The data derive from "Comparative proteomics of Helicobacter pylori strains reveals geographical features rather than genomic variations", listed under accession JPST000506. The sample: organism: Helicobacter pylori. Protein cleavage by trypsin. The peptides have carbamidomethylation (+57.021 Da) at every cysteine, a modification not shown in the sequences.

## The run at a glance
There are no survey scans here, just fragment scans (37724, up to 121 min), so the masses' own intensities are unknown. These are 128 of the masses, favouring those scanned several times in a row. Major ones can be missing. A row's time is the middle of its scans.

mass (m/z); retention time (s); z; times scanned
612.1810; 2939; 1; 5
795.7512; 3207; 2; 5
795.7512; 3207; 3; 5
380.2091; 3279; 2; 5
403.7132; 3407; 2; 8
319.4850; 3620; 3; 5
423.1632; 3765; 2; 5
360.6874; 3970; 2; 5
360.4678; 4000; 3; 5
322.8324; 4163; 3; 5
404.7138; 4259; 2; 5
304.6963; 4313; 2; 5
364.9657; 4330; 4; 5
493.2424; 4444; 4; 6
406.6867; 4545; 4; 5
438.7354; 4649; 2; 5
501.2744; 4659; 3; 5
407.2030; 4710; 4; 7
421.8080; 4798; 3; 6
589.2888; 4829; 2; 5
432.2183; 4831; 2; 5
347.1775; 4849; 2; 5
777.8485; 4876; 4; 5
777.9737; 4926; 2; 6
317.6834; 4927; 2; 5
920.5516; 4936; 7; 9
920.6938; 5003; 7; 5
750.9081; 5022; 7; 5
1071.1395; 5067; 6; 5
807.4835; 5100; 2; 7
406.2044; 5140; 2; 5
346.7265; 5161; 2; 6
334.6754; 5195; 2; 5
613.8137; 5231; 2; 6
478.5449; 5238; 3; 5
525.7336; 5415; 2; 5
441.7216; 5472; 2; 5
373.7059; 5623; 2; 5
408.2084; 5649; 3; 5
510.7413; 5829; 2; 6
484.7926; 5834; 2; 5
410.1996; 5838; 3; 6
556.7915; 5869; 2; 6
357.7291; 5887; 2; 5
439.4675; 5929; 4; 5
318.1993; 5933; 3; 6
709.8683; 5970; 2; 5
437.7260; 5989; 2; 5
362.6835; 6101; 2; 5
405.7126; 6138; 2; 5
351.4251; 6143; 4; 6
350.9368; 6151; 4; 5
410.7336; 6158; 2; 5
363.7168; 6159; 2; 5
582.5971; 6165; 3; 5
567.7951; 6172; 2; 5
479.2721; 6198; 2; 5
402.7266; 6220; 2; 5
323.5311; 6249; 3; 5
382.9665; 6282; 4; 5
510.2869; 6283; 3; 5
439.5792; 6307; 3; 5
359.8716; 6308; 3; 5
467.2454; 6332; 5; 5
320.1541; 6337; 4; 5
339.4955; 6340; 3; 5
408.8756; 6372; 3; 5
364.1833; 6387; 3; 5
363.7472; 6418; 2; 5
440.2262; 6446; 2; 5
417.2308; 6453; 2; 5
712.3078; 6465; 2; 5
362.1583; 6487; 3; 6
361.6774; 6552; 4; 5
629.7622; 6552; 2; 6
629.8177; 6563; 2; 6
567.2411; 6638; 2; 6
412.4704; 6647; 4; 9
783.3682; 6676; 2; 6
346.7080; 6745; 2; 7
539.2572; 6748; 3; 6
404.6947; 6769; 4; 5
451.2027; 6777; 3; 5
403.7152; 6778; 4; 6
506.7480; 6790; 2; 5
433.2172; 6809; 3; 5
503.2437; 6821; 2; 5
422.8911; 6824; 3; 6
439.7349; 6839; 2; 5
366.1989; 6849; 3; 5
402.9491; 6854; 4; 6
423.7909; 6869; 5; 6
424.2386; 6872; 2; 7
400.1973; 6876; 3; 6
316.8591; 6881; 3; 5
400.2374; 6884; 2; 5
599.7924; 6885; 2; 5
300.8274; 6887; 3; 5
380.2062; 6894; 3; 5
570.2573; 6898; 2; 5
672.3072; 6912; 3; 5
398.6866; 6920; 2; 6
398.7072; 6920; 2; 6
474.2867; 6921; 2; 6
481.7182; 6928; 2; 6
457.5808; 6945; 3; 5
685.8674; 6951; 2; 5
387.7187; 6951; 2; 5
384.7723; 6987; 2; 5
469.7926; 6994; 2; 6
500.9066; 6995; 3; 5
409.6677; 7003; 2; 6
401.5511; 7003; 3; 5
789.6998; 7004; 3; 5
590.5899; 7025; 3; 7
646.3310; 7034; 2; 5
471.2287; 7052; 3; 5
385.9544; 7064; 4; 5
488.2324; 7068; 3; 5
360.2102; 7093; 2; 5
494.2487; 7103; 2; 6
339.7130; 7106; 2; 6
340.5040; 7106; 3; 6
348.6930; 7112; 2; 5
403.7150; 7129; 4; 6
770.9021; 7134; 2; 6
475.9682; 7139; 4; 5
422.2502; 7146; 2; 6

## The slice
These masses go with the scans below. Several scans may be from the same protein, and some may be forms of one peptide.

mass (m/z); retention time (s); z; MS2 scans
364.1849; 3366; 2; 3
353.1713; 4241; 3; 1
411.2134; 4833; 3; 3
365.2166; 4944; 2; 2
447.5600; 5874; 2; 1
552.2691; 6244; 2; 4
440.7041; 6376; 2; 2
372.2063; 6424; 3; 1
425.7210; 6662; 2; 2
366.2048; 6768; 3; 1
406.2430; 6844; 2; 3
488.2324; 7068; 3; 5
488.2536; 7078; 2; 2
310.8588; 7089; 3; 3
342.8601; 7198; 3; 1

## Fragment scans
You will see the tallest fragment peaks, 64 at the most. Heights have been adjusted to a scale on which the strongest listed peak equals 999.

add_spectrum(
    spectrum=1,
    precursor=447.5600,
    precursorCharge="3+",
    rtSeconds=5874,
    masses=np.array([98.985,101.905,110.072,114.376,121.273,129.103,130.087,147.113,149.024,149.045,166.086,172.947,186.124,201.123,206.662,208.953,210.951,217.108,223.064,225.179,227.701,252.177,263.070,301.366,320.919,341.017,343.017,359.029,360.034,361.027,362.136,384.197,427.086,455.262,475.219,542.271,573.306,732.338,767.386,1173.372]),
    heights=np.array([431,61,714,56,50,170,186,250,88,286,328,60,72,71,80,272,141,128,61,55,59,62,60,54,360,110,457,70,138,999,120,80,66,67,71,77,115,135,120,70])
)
Assignments:
m/z 147.113: y1+ +K
m/z 542.271: y5+
m/z 767.386: y7+ +PQ
m/z 384.197: y7++
m/z 362.136: b3+ +VM(ox)D
m/z 475.219: b4+ +I
m/z 129.103: y1-H2O+
m/z 130.087: y1-NH3+
m/z 110.072: H immonium
Sequences that fit:
1) VM(ox)DIVPQNGHSK 90%

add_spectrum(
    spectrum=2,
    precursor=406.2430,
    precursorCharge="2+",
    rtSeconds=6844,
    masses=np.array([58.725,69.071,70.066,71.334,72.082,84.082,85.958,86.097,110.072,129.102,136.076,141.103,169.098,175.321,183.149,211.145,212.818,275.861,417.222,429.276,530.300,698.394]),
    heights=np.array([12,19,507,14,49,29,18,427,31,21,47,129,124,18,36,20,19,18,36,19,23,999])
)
Assignments:
m/z 417.222: y3+ +NQR
m/z 530.300: y4+ +I
m/z 698.394: y6+ +PA
m/z 211.145: b2+ +IP
m/z 183.149: a2+
m/z 141.103: internal-PA-CO
m/z 169.098: internal-PA
m/z 70.066: P immonium
m/z 86.097: L/I immonium
Sequences that fit:
1) IPAINQR 75%

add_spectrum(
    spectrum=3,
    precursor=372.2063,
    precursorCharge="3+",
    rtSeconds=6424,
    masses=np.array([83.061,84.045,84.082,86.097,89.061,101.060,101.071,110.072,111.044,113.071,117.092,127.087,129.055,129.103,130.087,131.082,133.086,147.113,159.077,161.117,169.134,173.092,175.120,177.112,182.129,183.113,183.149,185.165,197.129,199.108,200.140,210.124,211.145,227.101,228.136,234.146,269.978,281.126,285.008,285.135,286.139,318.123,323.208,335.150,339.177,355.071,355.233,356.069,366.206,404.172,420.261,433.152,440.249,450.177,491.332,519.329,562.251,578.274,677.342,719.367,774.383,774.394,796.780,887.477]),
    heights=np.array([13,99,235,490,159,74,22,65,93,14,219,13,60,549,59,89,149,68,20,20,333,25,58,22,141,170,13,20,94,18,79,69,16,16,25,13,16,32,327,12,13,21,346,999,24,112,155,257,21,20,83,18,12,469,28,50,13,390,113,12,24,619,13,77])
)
Assignments:
m/z 175.120: y1+ +R
m/z 335.150: y2+ +C
m/z 450.177: y3+ +N(deam)
m/z 578.274: y4+ +K
m/z 677.342: y5+ +V
m/z 339.177: y5++
m/z 774.394: y6+ +P
m/z 887.477: y7+ +L
m/z 228.136: b2+ +QV
m/z 318.123: y2-NH3+
m/z 433.152: y3-NH3+
m/z 281.126: y4-NH3++
m/z 210.124: b2-H2O+
m/z 323.208: b3-H2O+
m/z 420.261: b4-H2O+
m/z 519.329: b5-H2O+
m/z 101.071: a1+
m/z 200.140: a2+
m/z 366.206: p-H2O+++
m/z 169.134: internal-PV-CO
m/z 183.149: internal-LP-CO
m/z 197.129: internal-PV
m/z 211.145: internal-LP
m/z 440.249: internal-PVKN(deam)
m/z 84.045: Q-NH3 immonium
m/z 84.082: K-NH3 immonium
m/z 86.097: L/I immonium
Sequences that fit:
1) QVLPVKN(deam)CR 99%

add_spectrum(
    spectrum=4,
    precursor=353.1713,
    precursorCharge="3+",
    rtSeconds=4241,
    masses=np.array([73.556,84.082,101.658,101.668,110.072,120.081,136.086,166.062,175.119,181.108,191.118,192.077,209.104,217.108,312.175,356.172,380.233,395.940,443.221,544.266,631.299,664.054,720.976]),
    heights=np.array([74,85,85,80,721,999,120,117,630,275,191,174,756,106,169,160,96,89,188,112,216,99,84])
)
Assignments:
m/z 175.119: y1+ +R
m/z 312.175: y2+ +H
m/z 443.221: y3+ +M
m/z 544.266: y4+ +T
m/z 631.299: y5+ +S
m/z 209.104: b2+ +AH
m/z 356.172: b3+ +F
m/z 181.108: a2+
m/z 110.072: H immonium
m/z 120.081: F immonium
Sequences that fit:
1) AHFASTMHR 99%

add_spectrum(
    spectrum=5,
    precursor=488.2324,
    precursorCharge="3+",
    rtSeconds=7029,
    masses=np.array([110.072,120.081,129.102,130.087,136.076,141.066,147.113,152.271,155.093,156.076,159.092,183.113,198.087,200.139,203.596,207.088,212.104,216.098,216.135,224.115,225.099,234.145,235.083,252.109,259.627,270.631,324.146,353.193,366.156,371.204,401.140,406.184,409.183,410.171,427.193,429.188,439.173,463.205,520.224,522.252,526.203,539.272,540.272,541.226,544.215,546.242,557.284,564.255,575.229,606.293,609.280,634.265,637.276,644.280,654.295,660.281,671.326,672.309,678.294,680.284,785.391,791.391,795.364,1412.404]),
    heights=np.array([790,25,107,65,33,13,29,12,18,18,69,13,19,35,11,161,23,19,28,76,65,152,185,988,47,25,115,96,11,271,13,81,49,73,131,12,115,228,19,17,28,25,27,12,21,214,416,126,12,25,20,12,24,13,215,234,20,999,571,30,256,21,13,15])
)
Assignments:
m/z 147.113: y1+ +K
m/z 234.145: y2+ +S
m/z 371.204: y3+ +H
m/z 557.284: y4+ +W
m/z 672.309: y5+ +N(deam)
m/z 785.391: y6+ +I
m/z 606.293: y11++
m/z 252.109: b2+ +HN
m/z 406.184: b4+ +PG
m/z 203.596: b4++
m/z 463.205: b5+ +G
m/z 564.255: b6+ +T
m/z 678.294: b7+ +N
m/z 129.102: y1-H2O+
m/z 130.087: y1-NH3+
m/z 216.135: y2-H2O+
m/z 353.193: y3-H2O+
m/z 539.272: y4-H2O+
m/z 270.631: y4-NH3++
m/z 654.295: y5-H2O+
m/z 235.083: b2-NH3+
m/z 546.242: b6-H2O+
m/z 660.281: b7-H2O+
m/z 224.115: a2+
m/z 198.087: internal-TN-H2O
m/z 207.088: internal-HS-H2O
m/z 212.104: internal-NP
m/z 216.098: internal-TN
m/z 225.099: internal-HS
m/z 324.146: internal-WH
m/z 427.193: internal-PGGTN
m/z 439.173: internal-N(deam)WH
m/z 526.203: internal-N(deam)WHS
m/z 110.072: H immonium
m/z 159.092: W immonium
Sequences that fit:
1) HNPGGTNIN(deam)WHSK 99%

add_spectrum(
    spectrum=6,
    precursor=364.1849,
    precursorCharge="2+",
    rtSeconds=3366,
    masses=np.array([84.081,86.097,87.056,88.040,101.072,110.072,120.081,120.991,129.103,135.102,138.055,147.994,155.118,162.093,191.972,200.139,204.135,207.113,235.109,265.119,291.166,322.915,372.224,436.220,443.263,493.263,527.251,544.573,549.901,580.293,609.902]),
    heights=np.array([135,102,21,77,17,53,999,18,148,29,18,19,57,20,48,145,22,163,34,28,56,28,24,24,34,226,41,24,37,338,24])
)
Assignments:
m/z 204.135: y2+ +GK
m/z 291.166: y3+ +S
m/z 493.263: y5+ +TT
m/z 580.293: y6+ +S
m/z 235.109: b2+ +FS
m/z 129.103: y1-H2O+
m/z 207.113: a2+
m/z 84.081: K-NH3 immonium
m/z 120.081: F immonium
Sequences that fit:
1) FSTTSGK 45%

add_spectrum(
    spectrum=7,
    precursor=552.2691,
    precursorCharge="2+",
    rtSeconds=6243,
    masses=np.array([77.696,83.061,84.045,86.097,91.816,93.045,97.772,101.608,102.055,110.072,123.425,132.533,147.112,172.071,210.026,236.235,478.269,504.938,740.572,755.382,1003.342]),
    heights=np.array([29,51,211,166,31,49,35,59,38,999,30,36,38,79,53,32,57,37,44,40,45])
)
Assignments:
m/z 147.112: y1+ +K
m/z 478.269: y4+ +PSF
m/z 172.071: b2+ +GN
m/z 755.382: y7-CH4SO+
m/z 86.097: L/I immonium
m/z 110.072: H immonium
Sequences that fit:
1) GNIGHM(ox)PSFK 90%

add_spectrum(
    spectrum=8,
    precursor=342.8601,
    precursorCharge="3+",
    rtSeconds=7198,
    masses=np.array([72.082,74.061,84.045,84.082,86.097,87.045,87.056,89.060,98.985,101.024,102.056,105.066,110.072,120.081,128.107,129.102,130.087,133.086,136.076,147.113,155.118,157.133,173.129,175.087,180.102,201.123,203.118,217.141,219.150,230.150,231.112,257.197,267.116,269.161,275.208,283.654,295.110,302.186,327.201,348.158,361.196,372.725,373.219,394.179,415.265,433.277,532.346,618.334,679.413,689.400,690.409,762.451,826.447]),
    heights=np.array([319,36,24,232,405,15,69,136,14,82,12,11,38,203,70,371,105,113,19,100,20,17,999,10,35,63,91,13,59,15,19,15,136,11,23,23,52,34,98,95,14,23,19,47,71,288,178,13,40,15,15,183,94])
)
Assignments:
m/z 147.113: y1+ +K
m/z 74.061: y1++
m/z 275.208: y2+ +K
m/z 433.277: y4+ +GT
m/z 217.141: y4++
m/z 532.346: y5+ +V
m/z 679.413: y6+ +F
m/z 826.447: y7+ +M(ox)
m/z 201.123: b2+ +SI
m/z 348.158: b3+ +M(ox)
m/z 129.102: y1-H2O+
m/z 130.087: y1-NH3+
m/z 257.197: y2-H2O+
m/z 415.265: y4-H2O+
m/z 762.451: y7-CH4SO+
m/z 173.129: a2+
m/z 230.150: internal-TK
m/z 267.116: internal-M(ox)F-CO
m/z 295.110: internal-M(ox)F
m/z 394.179: internal-M(ox)FV
m/z 72.082: V immonium
m/z 84.082: K-NH3 immonium
m/z 86.097: L/I immonium
m/z 120.081: F immonium
Sequences that fit:
1) SIM(ox)FVGTKK 99%

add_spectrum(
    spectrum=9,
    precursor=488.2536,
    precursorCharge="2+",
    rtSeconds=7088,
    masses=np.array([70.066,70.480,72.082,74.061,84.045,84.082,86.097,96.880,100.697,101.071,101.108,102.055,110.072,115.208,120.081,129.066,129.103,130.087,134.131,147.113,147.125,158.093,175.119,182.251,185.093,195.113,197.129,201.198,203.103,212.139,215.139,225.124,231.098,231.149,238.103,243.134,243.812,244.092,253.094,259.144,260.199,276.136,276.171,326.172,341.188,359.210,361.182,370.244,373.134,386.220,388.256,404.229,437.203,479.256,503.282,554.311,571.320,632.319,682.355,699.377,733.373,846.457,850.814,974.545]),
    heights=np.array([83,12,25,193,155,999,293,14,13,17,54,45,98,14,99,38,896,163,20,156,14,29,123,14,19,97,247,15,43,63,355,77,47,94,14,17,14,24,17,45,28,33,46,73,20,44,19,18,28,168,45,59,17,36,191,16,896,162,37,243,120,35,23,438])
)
Assignments:
m/z 147.113: y1+ +K
m/z 260.199: y2+ +I
m/z 388.256: y3+ +Q
m/z 503.282: y4+ +D
m/z 733.373: y6+ +TE
m/z 846.457: y7+ +L
m/z 243.134: b2+ +EL
m/z 129.103: y1-H2O+
m/z 130.087: y1-NH3+
m/z 370.244: y3-H2O+
m/z 225.124: b2-H2O+
m/z 326.172: b3-H2O+
m/z 102.055: a1+
m/z 215.139: a2+
m/z 373.134: internal-EDQ
m/z 74.061: T immonium
m/z 84.045: E-H2O immonium
m/z 84.082: K-NH3 immonium
m/z 86.097: L/I immonium
m/z 101.071: Q immonium
m/z 101.108: K immonium
Sequences that fit:
1) ELTEDQIK 99%

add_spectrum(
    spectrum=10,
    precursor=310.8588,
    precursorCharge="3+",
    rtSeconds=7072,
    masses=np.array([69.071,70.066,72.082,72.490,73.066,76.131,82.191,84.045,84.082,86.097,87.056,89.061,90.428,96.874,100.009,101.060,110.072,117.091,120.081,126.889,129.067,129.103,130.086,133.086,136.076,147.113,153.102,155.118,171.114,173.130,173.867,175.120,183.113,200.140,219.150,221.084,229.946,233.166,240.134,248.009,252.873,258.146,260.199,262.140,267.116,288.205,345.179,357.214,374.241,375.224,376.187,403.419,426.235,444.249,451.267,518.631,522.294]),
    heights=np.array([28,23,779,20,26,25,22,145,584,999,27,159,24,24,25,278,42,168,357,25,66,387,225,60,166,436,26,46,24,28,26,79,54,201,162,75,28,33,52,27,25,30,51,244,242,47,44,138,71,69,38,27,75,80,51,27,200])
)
Assignments:
m/z 147.113: y1+ +K
m/z 260.199: y2+ +I
m/z 374.241: y3+ +N
m/z 258.146: b2+ +KE
m/z 357.214: b3+ +V
m/z 444.249: b4+ +S
m/z 129.103: y1-H2O+
m/z 130.086: y1-NH3+
m/z 240.134: b2-H2O+
m/z 426.235: b4-H2O+
m/z 72.082: V immonium
m/z 84.045: E-H2O immonium
m/z 84.082: K-NH3 immonium
m/z 86.097: L/I immonium
m/z 87.056: N immonium
Sequences that fit:
1) KEVSINIK 90%

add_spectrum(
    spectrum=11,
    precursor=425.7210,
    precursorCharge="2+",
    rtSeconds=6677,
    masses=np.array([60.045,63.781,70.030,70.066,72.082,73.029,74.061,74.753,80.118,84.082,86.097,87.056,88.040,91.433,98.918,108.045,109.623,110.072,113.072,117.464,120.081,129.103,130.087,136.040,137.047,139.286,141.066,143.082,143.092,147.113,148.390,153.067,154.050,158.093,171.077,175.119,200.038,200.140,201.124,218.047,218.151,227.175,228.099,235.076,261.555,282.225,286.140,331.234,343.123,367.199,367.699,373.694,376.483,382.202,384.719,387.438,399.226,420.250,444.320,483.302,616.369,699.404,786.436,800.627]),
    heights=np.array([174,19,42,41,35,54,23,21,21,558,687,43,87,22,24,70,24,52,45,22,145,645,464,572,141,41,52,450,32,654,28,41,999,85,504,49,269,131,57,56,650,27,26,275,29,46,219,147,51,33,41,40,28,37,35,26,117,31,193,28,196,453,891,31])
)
Assignments:
m/z 147.113: y1+ +K
m/z 218.151: y2+ +A
m/z 331.234: y3+ +L
m/z 444.320: y4+ +L
m/z 616.369: y6+ +GD
m/z 382.202: y7++ +M(ox)
m/z 235.076: b2+ +SM(ox)
m/z 129.103: y1-H2O+
m/z 130.087: y1-NH3+
m/z 200.140: y2-H2O+
m/z 201.124: y2-NH3+
m/z 699.404: y7-CH4SO+
m/z 373.694: y7-NH3++
m/z 171.077: b2-CH4SO+
m/z 228.099: b3-CH4SO+
m/z 343.123: b4-CH4SO+
m/z 60.045: a1+
m/z 286.140: internal-GDL
m/z 399.226: internal-GDLL
m/z 84.082: K-NH3 immonium
m/z 86.097: L/I immonium
m/z 88.040: D immonium
Sequences that fit:
1) SM(ox)GDLLAK 99%

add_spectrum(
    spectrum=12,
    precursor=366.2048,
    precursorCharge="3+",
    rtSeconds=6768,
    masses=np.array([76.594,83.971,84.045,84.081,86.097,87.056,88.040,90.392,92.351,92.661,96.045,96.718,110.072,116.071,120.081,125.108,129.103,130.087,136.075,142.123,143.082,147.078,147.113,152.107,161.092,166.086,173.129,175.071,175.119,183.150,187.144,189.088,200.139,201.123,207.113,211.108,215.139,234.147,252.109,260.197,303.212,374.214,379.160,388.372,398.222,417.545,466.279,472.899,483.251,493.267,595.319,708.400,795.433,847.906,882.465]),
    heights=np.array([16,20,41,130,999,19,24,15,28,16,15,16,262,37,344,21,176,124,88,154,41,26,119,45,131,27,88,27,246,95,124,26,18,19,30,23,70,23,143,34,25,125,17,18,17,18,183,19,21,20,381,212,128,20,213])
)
Assignments:
m/z 175.119: y1+ +R
m/z 303.212: y2+ +K
m/z 466.279: y3+ +Y
m/z 595.319: y4+ +E
m/z 708.400: y5+ +I
m/z 795.433: y6+ +S
m/z 398.222: y6++
m/z 882.465: y7+ +S
m/z 215.139: b2+ +LT
m/z 483.251: y8-H2O++
m/z 187.144: a2+
m/z 147.078: internal-SS-CO
m/z 161.092: internal-TS-CO
m/z 173.129: internal-SI-CO
m/z 175.071: internal-SS
m/z 189.088: internal-TS
m/z 201.123: internal-SI
m/z 84.045: E-H2O immonium
m/z 84.081: K-NH3 immonium
m/z 86.097: L/I immonium
m/z 136.075: Y immonium
Sequences that fit:
1) LTSSIEYKR 50%
2) LTSSLEYKR 50%

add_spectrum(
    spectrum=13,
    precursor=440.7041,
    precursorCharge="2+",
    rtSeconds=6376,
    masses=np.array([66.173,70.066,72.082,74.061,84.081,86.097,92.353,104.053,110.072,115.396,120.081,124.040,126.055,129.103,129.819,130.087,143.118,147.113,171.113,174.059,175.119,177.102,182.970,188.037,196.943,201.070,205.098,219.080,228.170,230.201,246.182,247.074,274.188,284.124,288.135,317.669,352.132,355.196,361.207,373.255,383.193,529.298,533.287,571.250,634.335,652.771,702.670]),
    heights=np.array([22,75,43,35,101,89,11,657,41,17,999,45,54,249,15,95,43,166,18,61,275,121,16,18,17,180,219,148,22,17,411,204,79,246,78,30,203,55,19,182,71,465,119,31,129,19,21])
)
Assignments:
m/z 175.119: y1+ +R
m/z 274.188: y2+ +V
m/z 373.255: y3+ +V
m/z 533.287: y4+ +C
m/z 634.335: y5+ +T
m/z 317.669: y5++
m/z 247.074: b2+ +MD
m/z 219.080: a2+
m/z 72.082: V immonium
m/z 74.061: T immonium
m/z 104.053: M immonium
Sequences that fit:
1) MDTCVVR 98%

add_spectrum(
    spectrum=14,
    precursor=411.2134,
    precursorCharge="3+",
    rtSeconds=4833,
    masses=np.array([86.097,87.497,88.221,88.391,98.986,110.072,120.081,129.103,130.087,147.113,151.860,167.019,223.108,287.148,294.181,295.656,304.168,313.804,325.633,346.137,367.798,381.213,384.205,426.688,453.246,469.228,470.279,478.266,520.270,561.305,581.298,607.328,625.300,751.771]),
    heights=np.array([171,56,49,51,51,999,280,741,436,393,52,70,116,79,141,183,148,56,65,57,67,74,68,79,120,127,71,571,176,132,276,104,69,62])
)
Assignments:
m/z 147.113: y1+ +K
m/z 294.181: y2+ +F
m/z 381.213: y3+ +S
m/z 478.266: y4+ +P
m/z 625.300: y5+ +M(ox)
m/z 607.328: b6+
m/z 304.168: b6++
m/z 129.103: y1-H2O+
m/z 130.087: y1-NH3+
m/z 561.305: y5-CH4SO+
m/z 453.246: b5-NH3+
m/z 295.656: b6-NH3++
m/z 86.097: L/I immonium
m/z 110.072: H immonium
m/z 120.081: F immonium
Sequences that fit:
1) KGNIGHM(ox)PSFK 99%

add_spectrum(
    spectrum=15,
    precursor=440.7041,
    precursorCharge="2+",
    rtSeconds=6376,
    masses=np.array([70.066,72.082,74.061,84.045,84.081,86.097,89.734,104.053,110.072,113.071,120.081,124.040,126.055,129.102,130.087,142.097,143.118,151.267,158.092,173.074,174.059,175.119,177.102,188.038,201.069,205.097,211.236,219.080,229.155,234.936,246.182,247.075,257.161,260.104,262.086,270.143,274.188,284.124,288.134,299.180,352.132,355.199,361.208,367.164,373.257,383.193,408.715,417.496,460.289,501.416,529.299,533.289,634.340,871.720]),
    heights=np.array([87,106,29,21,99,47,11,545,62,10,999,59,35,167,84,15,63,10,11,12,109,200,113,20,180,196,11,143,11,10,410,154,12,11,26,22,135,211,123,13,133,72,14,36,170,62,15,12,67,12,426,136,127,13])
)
Same precursor as scan 13 and at about the same time. The peaks in common include scan 13's b2+, y1+, y2+, y3+, y4+ and y5+.
Assignments:
m/z 175.119: y1+ +R
m/z 274.188: y2+ +V
m/z 373.257: y3+ +V
m/z 533.289: y4+ +C
m/z 634.340: y5+ +T
m/z 247.075: b2+ +MD
m/z 158.092: y1-NH3+
m/z 257.161: y2-NH3+
m/z 219.080: a2+
m/z 72.082: V immonium
m/z 74.061: T immonium
m/z 104.053: M immonium
Sequences that fit:
1) MDTCVVR 98%

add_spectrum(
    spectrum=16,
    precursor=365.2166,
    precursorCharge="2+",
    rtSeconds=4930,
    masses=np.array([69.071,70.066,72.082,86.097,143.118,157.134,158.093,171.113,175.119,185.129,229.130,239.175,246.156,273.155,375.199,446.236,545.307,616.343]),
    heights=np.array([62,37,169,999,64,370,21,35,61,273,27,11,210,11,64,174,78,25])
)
Assignments:
m/z 175.119: y1+ +R
m/z 246.156: y2+ +A
m/z 375.199: y3+ +E
m/z 446.236: y4+ +A
m/z 545.307: y5+ +V
m/z 273.155: y5++
m/z 616.343: y6+ +A
m/z 185.129: b2+ +IA
m/z 158.093: y1-NH3+
m/z 229.130: y2-NH3+
m/z 157.134: a2+
m/z 143.118: internal-AV-CO
m/z 171.113: internal-AV
m/z 72.082: V immonium
m/z 86.097: L/I immonium
Sequences that fit:
1) IAVAEAR 99%

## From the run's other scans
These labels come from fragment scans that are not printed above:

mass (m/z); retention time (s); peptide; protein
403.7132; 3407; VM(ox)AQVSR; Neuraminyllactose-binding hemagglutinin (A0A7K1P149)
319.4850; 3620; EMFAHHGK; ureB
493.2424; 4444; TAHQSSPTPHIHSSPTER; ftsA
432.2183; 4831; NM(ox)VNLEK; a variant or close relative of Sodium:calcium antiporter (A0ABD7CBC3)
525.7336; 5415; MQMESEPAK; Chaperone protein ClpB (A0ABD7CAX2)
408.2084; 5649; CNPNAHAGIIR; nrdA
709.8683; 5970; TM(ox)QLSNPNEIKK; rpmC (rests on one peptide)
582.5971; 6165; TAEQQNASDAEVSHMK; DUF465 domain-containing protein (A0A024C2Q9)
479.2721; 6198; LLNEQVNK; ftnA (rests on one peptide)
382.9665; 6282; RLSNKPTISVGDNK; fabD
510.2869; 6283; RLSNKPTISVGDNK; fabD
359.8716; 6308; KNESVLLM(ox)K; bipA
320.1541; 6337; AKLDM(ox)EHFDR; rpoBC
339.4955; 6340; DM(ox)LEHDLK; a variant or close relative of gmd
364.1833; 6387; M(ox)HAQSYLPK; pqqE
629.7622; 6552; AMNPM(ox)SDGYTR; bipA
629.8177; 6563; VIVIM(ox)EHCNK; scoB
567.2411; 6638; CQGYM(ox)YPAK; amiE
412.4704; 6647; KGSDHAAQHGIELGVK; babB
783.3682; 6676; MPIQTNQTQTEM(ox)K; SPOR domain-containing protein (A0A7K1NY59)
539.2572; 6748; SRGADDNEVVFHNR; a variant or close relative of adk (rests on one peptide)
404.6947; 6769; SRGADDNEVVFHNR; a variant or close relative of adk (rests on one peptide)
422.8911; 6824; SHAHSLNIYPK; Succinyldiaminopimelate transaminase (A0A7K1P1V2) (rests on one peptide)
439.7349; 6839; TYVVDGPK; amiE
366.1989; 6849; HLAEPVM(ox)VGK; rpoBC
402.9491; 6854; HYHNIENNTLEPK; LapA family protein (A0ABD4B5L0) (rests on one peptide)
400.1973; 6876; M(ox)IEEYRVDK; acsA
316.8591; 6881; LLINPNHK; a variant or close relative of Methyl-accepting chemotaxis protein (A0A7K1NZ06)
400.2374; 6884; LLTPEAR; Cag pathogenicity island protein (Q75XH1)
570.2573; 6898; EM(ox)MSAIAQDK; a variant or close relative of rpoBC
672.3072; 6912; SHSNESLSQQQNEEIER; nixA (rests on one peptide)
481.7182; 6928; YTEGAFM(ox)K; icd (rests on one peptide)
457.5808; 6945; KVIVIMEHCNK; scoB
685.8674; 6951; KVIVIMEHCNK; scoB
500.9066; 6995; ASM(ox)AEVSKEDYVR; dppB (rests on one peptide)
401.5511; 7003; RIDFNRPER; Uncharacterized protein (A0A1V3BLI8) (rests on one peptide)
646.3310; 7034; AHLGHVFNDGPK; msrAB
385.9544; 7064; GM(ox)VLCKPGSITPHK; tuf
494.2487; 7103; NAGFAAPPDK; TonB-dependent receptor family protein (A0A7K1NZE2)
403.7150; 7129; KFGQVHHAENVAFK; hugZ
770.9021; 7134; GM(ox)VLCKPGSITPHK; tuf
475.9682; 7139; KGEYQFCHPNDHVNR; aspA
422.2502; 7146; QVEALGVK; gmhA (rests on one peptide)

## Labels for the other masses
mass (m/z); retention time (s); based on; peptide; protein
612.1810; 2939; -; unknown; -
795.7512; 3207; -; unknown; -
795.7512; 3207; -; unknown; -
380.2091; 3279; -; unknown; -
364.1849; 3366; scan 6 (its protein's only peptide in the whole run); FSTTSGK (only a guess); babB, if the peptide is right (rests on one peptide)
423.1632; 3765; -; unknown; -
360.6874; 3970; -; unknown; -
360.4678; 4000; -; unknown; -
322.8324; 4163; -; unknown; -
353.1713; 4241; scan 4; AHFASTMHR; hopG
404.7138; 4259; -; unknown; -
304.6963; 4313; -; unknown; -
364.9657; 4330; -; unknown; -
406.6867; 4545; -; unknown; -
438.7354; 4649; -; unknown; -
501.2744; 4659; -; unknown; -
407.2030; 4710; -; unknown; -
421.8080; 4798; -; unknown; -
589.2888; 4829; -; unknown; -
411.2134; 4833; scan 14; KGNIGHM(ox)PSFK; ccoP
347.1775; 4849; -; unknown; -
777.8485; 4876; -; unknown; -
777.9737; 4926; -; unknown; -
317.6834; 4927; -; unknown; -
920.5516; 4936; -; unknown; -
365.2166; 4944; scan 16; IAVAEAR; rpsB
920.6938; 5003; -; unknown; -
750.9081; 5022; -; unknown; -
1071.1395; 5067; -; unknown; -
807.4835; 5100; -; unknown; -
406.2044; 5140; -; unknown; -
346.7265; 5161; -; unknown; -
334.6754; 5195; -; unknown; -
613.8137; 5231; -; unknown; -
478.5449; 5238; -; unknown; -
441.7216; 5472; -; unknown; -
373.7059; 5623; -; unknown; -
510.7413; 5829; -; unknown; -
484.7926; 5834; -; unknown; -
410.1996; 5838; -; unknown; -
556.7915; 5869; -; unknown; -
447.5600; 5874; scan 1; VM(ox)DIVPQNGHSK; cadA
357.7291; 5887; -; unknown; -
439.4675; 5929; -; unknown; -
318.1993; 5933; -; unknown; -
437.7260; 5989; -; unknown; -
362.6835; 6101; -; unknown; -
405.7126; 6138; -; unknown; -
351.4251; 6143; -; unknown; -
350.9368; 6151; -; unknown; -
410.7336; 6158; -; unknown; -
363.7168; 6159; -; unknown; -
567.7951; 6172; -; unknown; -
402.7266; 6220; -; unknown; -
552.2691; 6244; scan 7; GNIGHM(ox)PSFK; ccoP
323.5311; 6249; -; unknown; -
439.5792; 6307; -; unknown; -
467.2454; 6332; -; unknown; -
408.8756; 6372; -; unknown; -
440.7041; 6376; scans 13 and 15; MDTCVVR; vacA
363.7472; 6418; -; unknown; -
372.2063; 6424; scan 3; QVLPVKN(deam)CR; ureB
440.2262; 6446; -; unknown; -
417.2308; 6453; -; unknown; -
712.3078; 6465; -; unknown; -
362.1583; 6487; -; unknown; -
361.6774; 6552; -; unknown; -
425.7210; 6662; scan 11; SM(ox)GDLLAK; Uncharacterized protein (A0A0B2EVQ1)
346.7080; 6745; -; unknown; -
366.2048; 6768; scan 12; LTSSIEYKR (I or L uncertain); HP_1588 (or a close relative)
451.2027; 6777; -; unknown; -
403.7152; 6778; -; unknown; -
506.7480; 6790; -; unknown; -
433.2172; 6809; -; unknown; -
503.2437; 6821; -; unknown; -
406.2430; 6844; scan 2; IPAINQR (uncertain); hopG, if the peptide is right
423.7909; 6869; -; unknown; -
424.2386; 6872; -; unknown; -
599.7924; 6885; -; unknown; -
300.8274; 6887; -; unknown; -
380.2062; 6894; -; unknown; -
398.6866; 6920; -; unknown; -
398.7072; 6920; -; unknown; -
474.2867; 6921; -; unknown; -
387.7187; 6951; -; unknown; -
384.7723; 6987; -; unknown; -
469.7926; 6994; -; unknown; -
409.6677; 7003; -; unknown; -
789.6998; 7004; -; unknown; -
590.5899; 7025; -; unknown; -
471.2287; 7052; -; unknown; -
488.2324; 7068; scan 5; HNPGGTNIN(deam)WHSK; hopE
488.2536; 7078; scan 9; ELTEDQIK; Peptidylprolyl isomerase (A0AB36KDM9)
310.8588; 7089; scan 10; KEVSINIK; rpsC
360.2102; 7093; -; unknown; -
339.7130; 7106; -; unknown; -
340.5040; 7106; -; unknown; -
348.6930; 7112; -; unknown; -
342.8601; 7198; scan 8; SIM(ox)FVGTKK; rpsB

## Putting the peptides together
- Scans 7 and 14: 2 peptides of Cbb3-type cytochrome c oxidase subunit CcoP (ccoP, O87196). These scans cover residues 258-268 of its 292 residues.
- Scans 8 and 16: 2 peptides of Small ribosomal subunit protein uS2 (rpsB, P56009). These scans cover residues 64-72 and 169-175 of its 264 residues.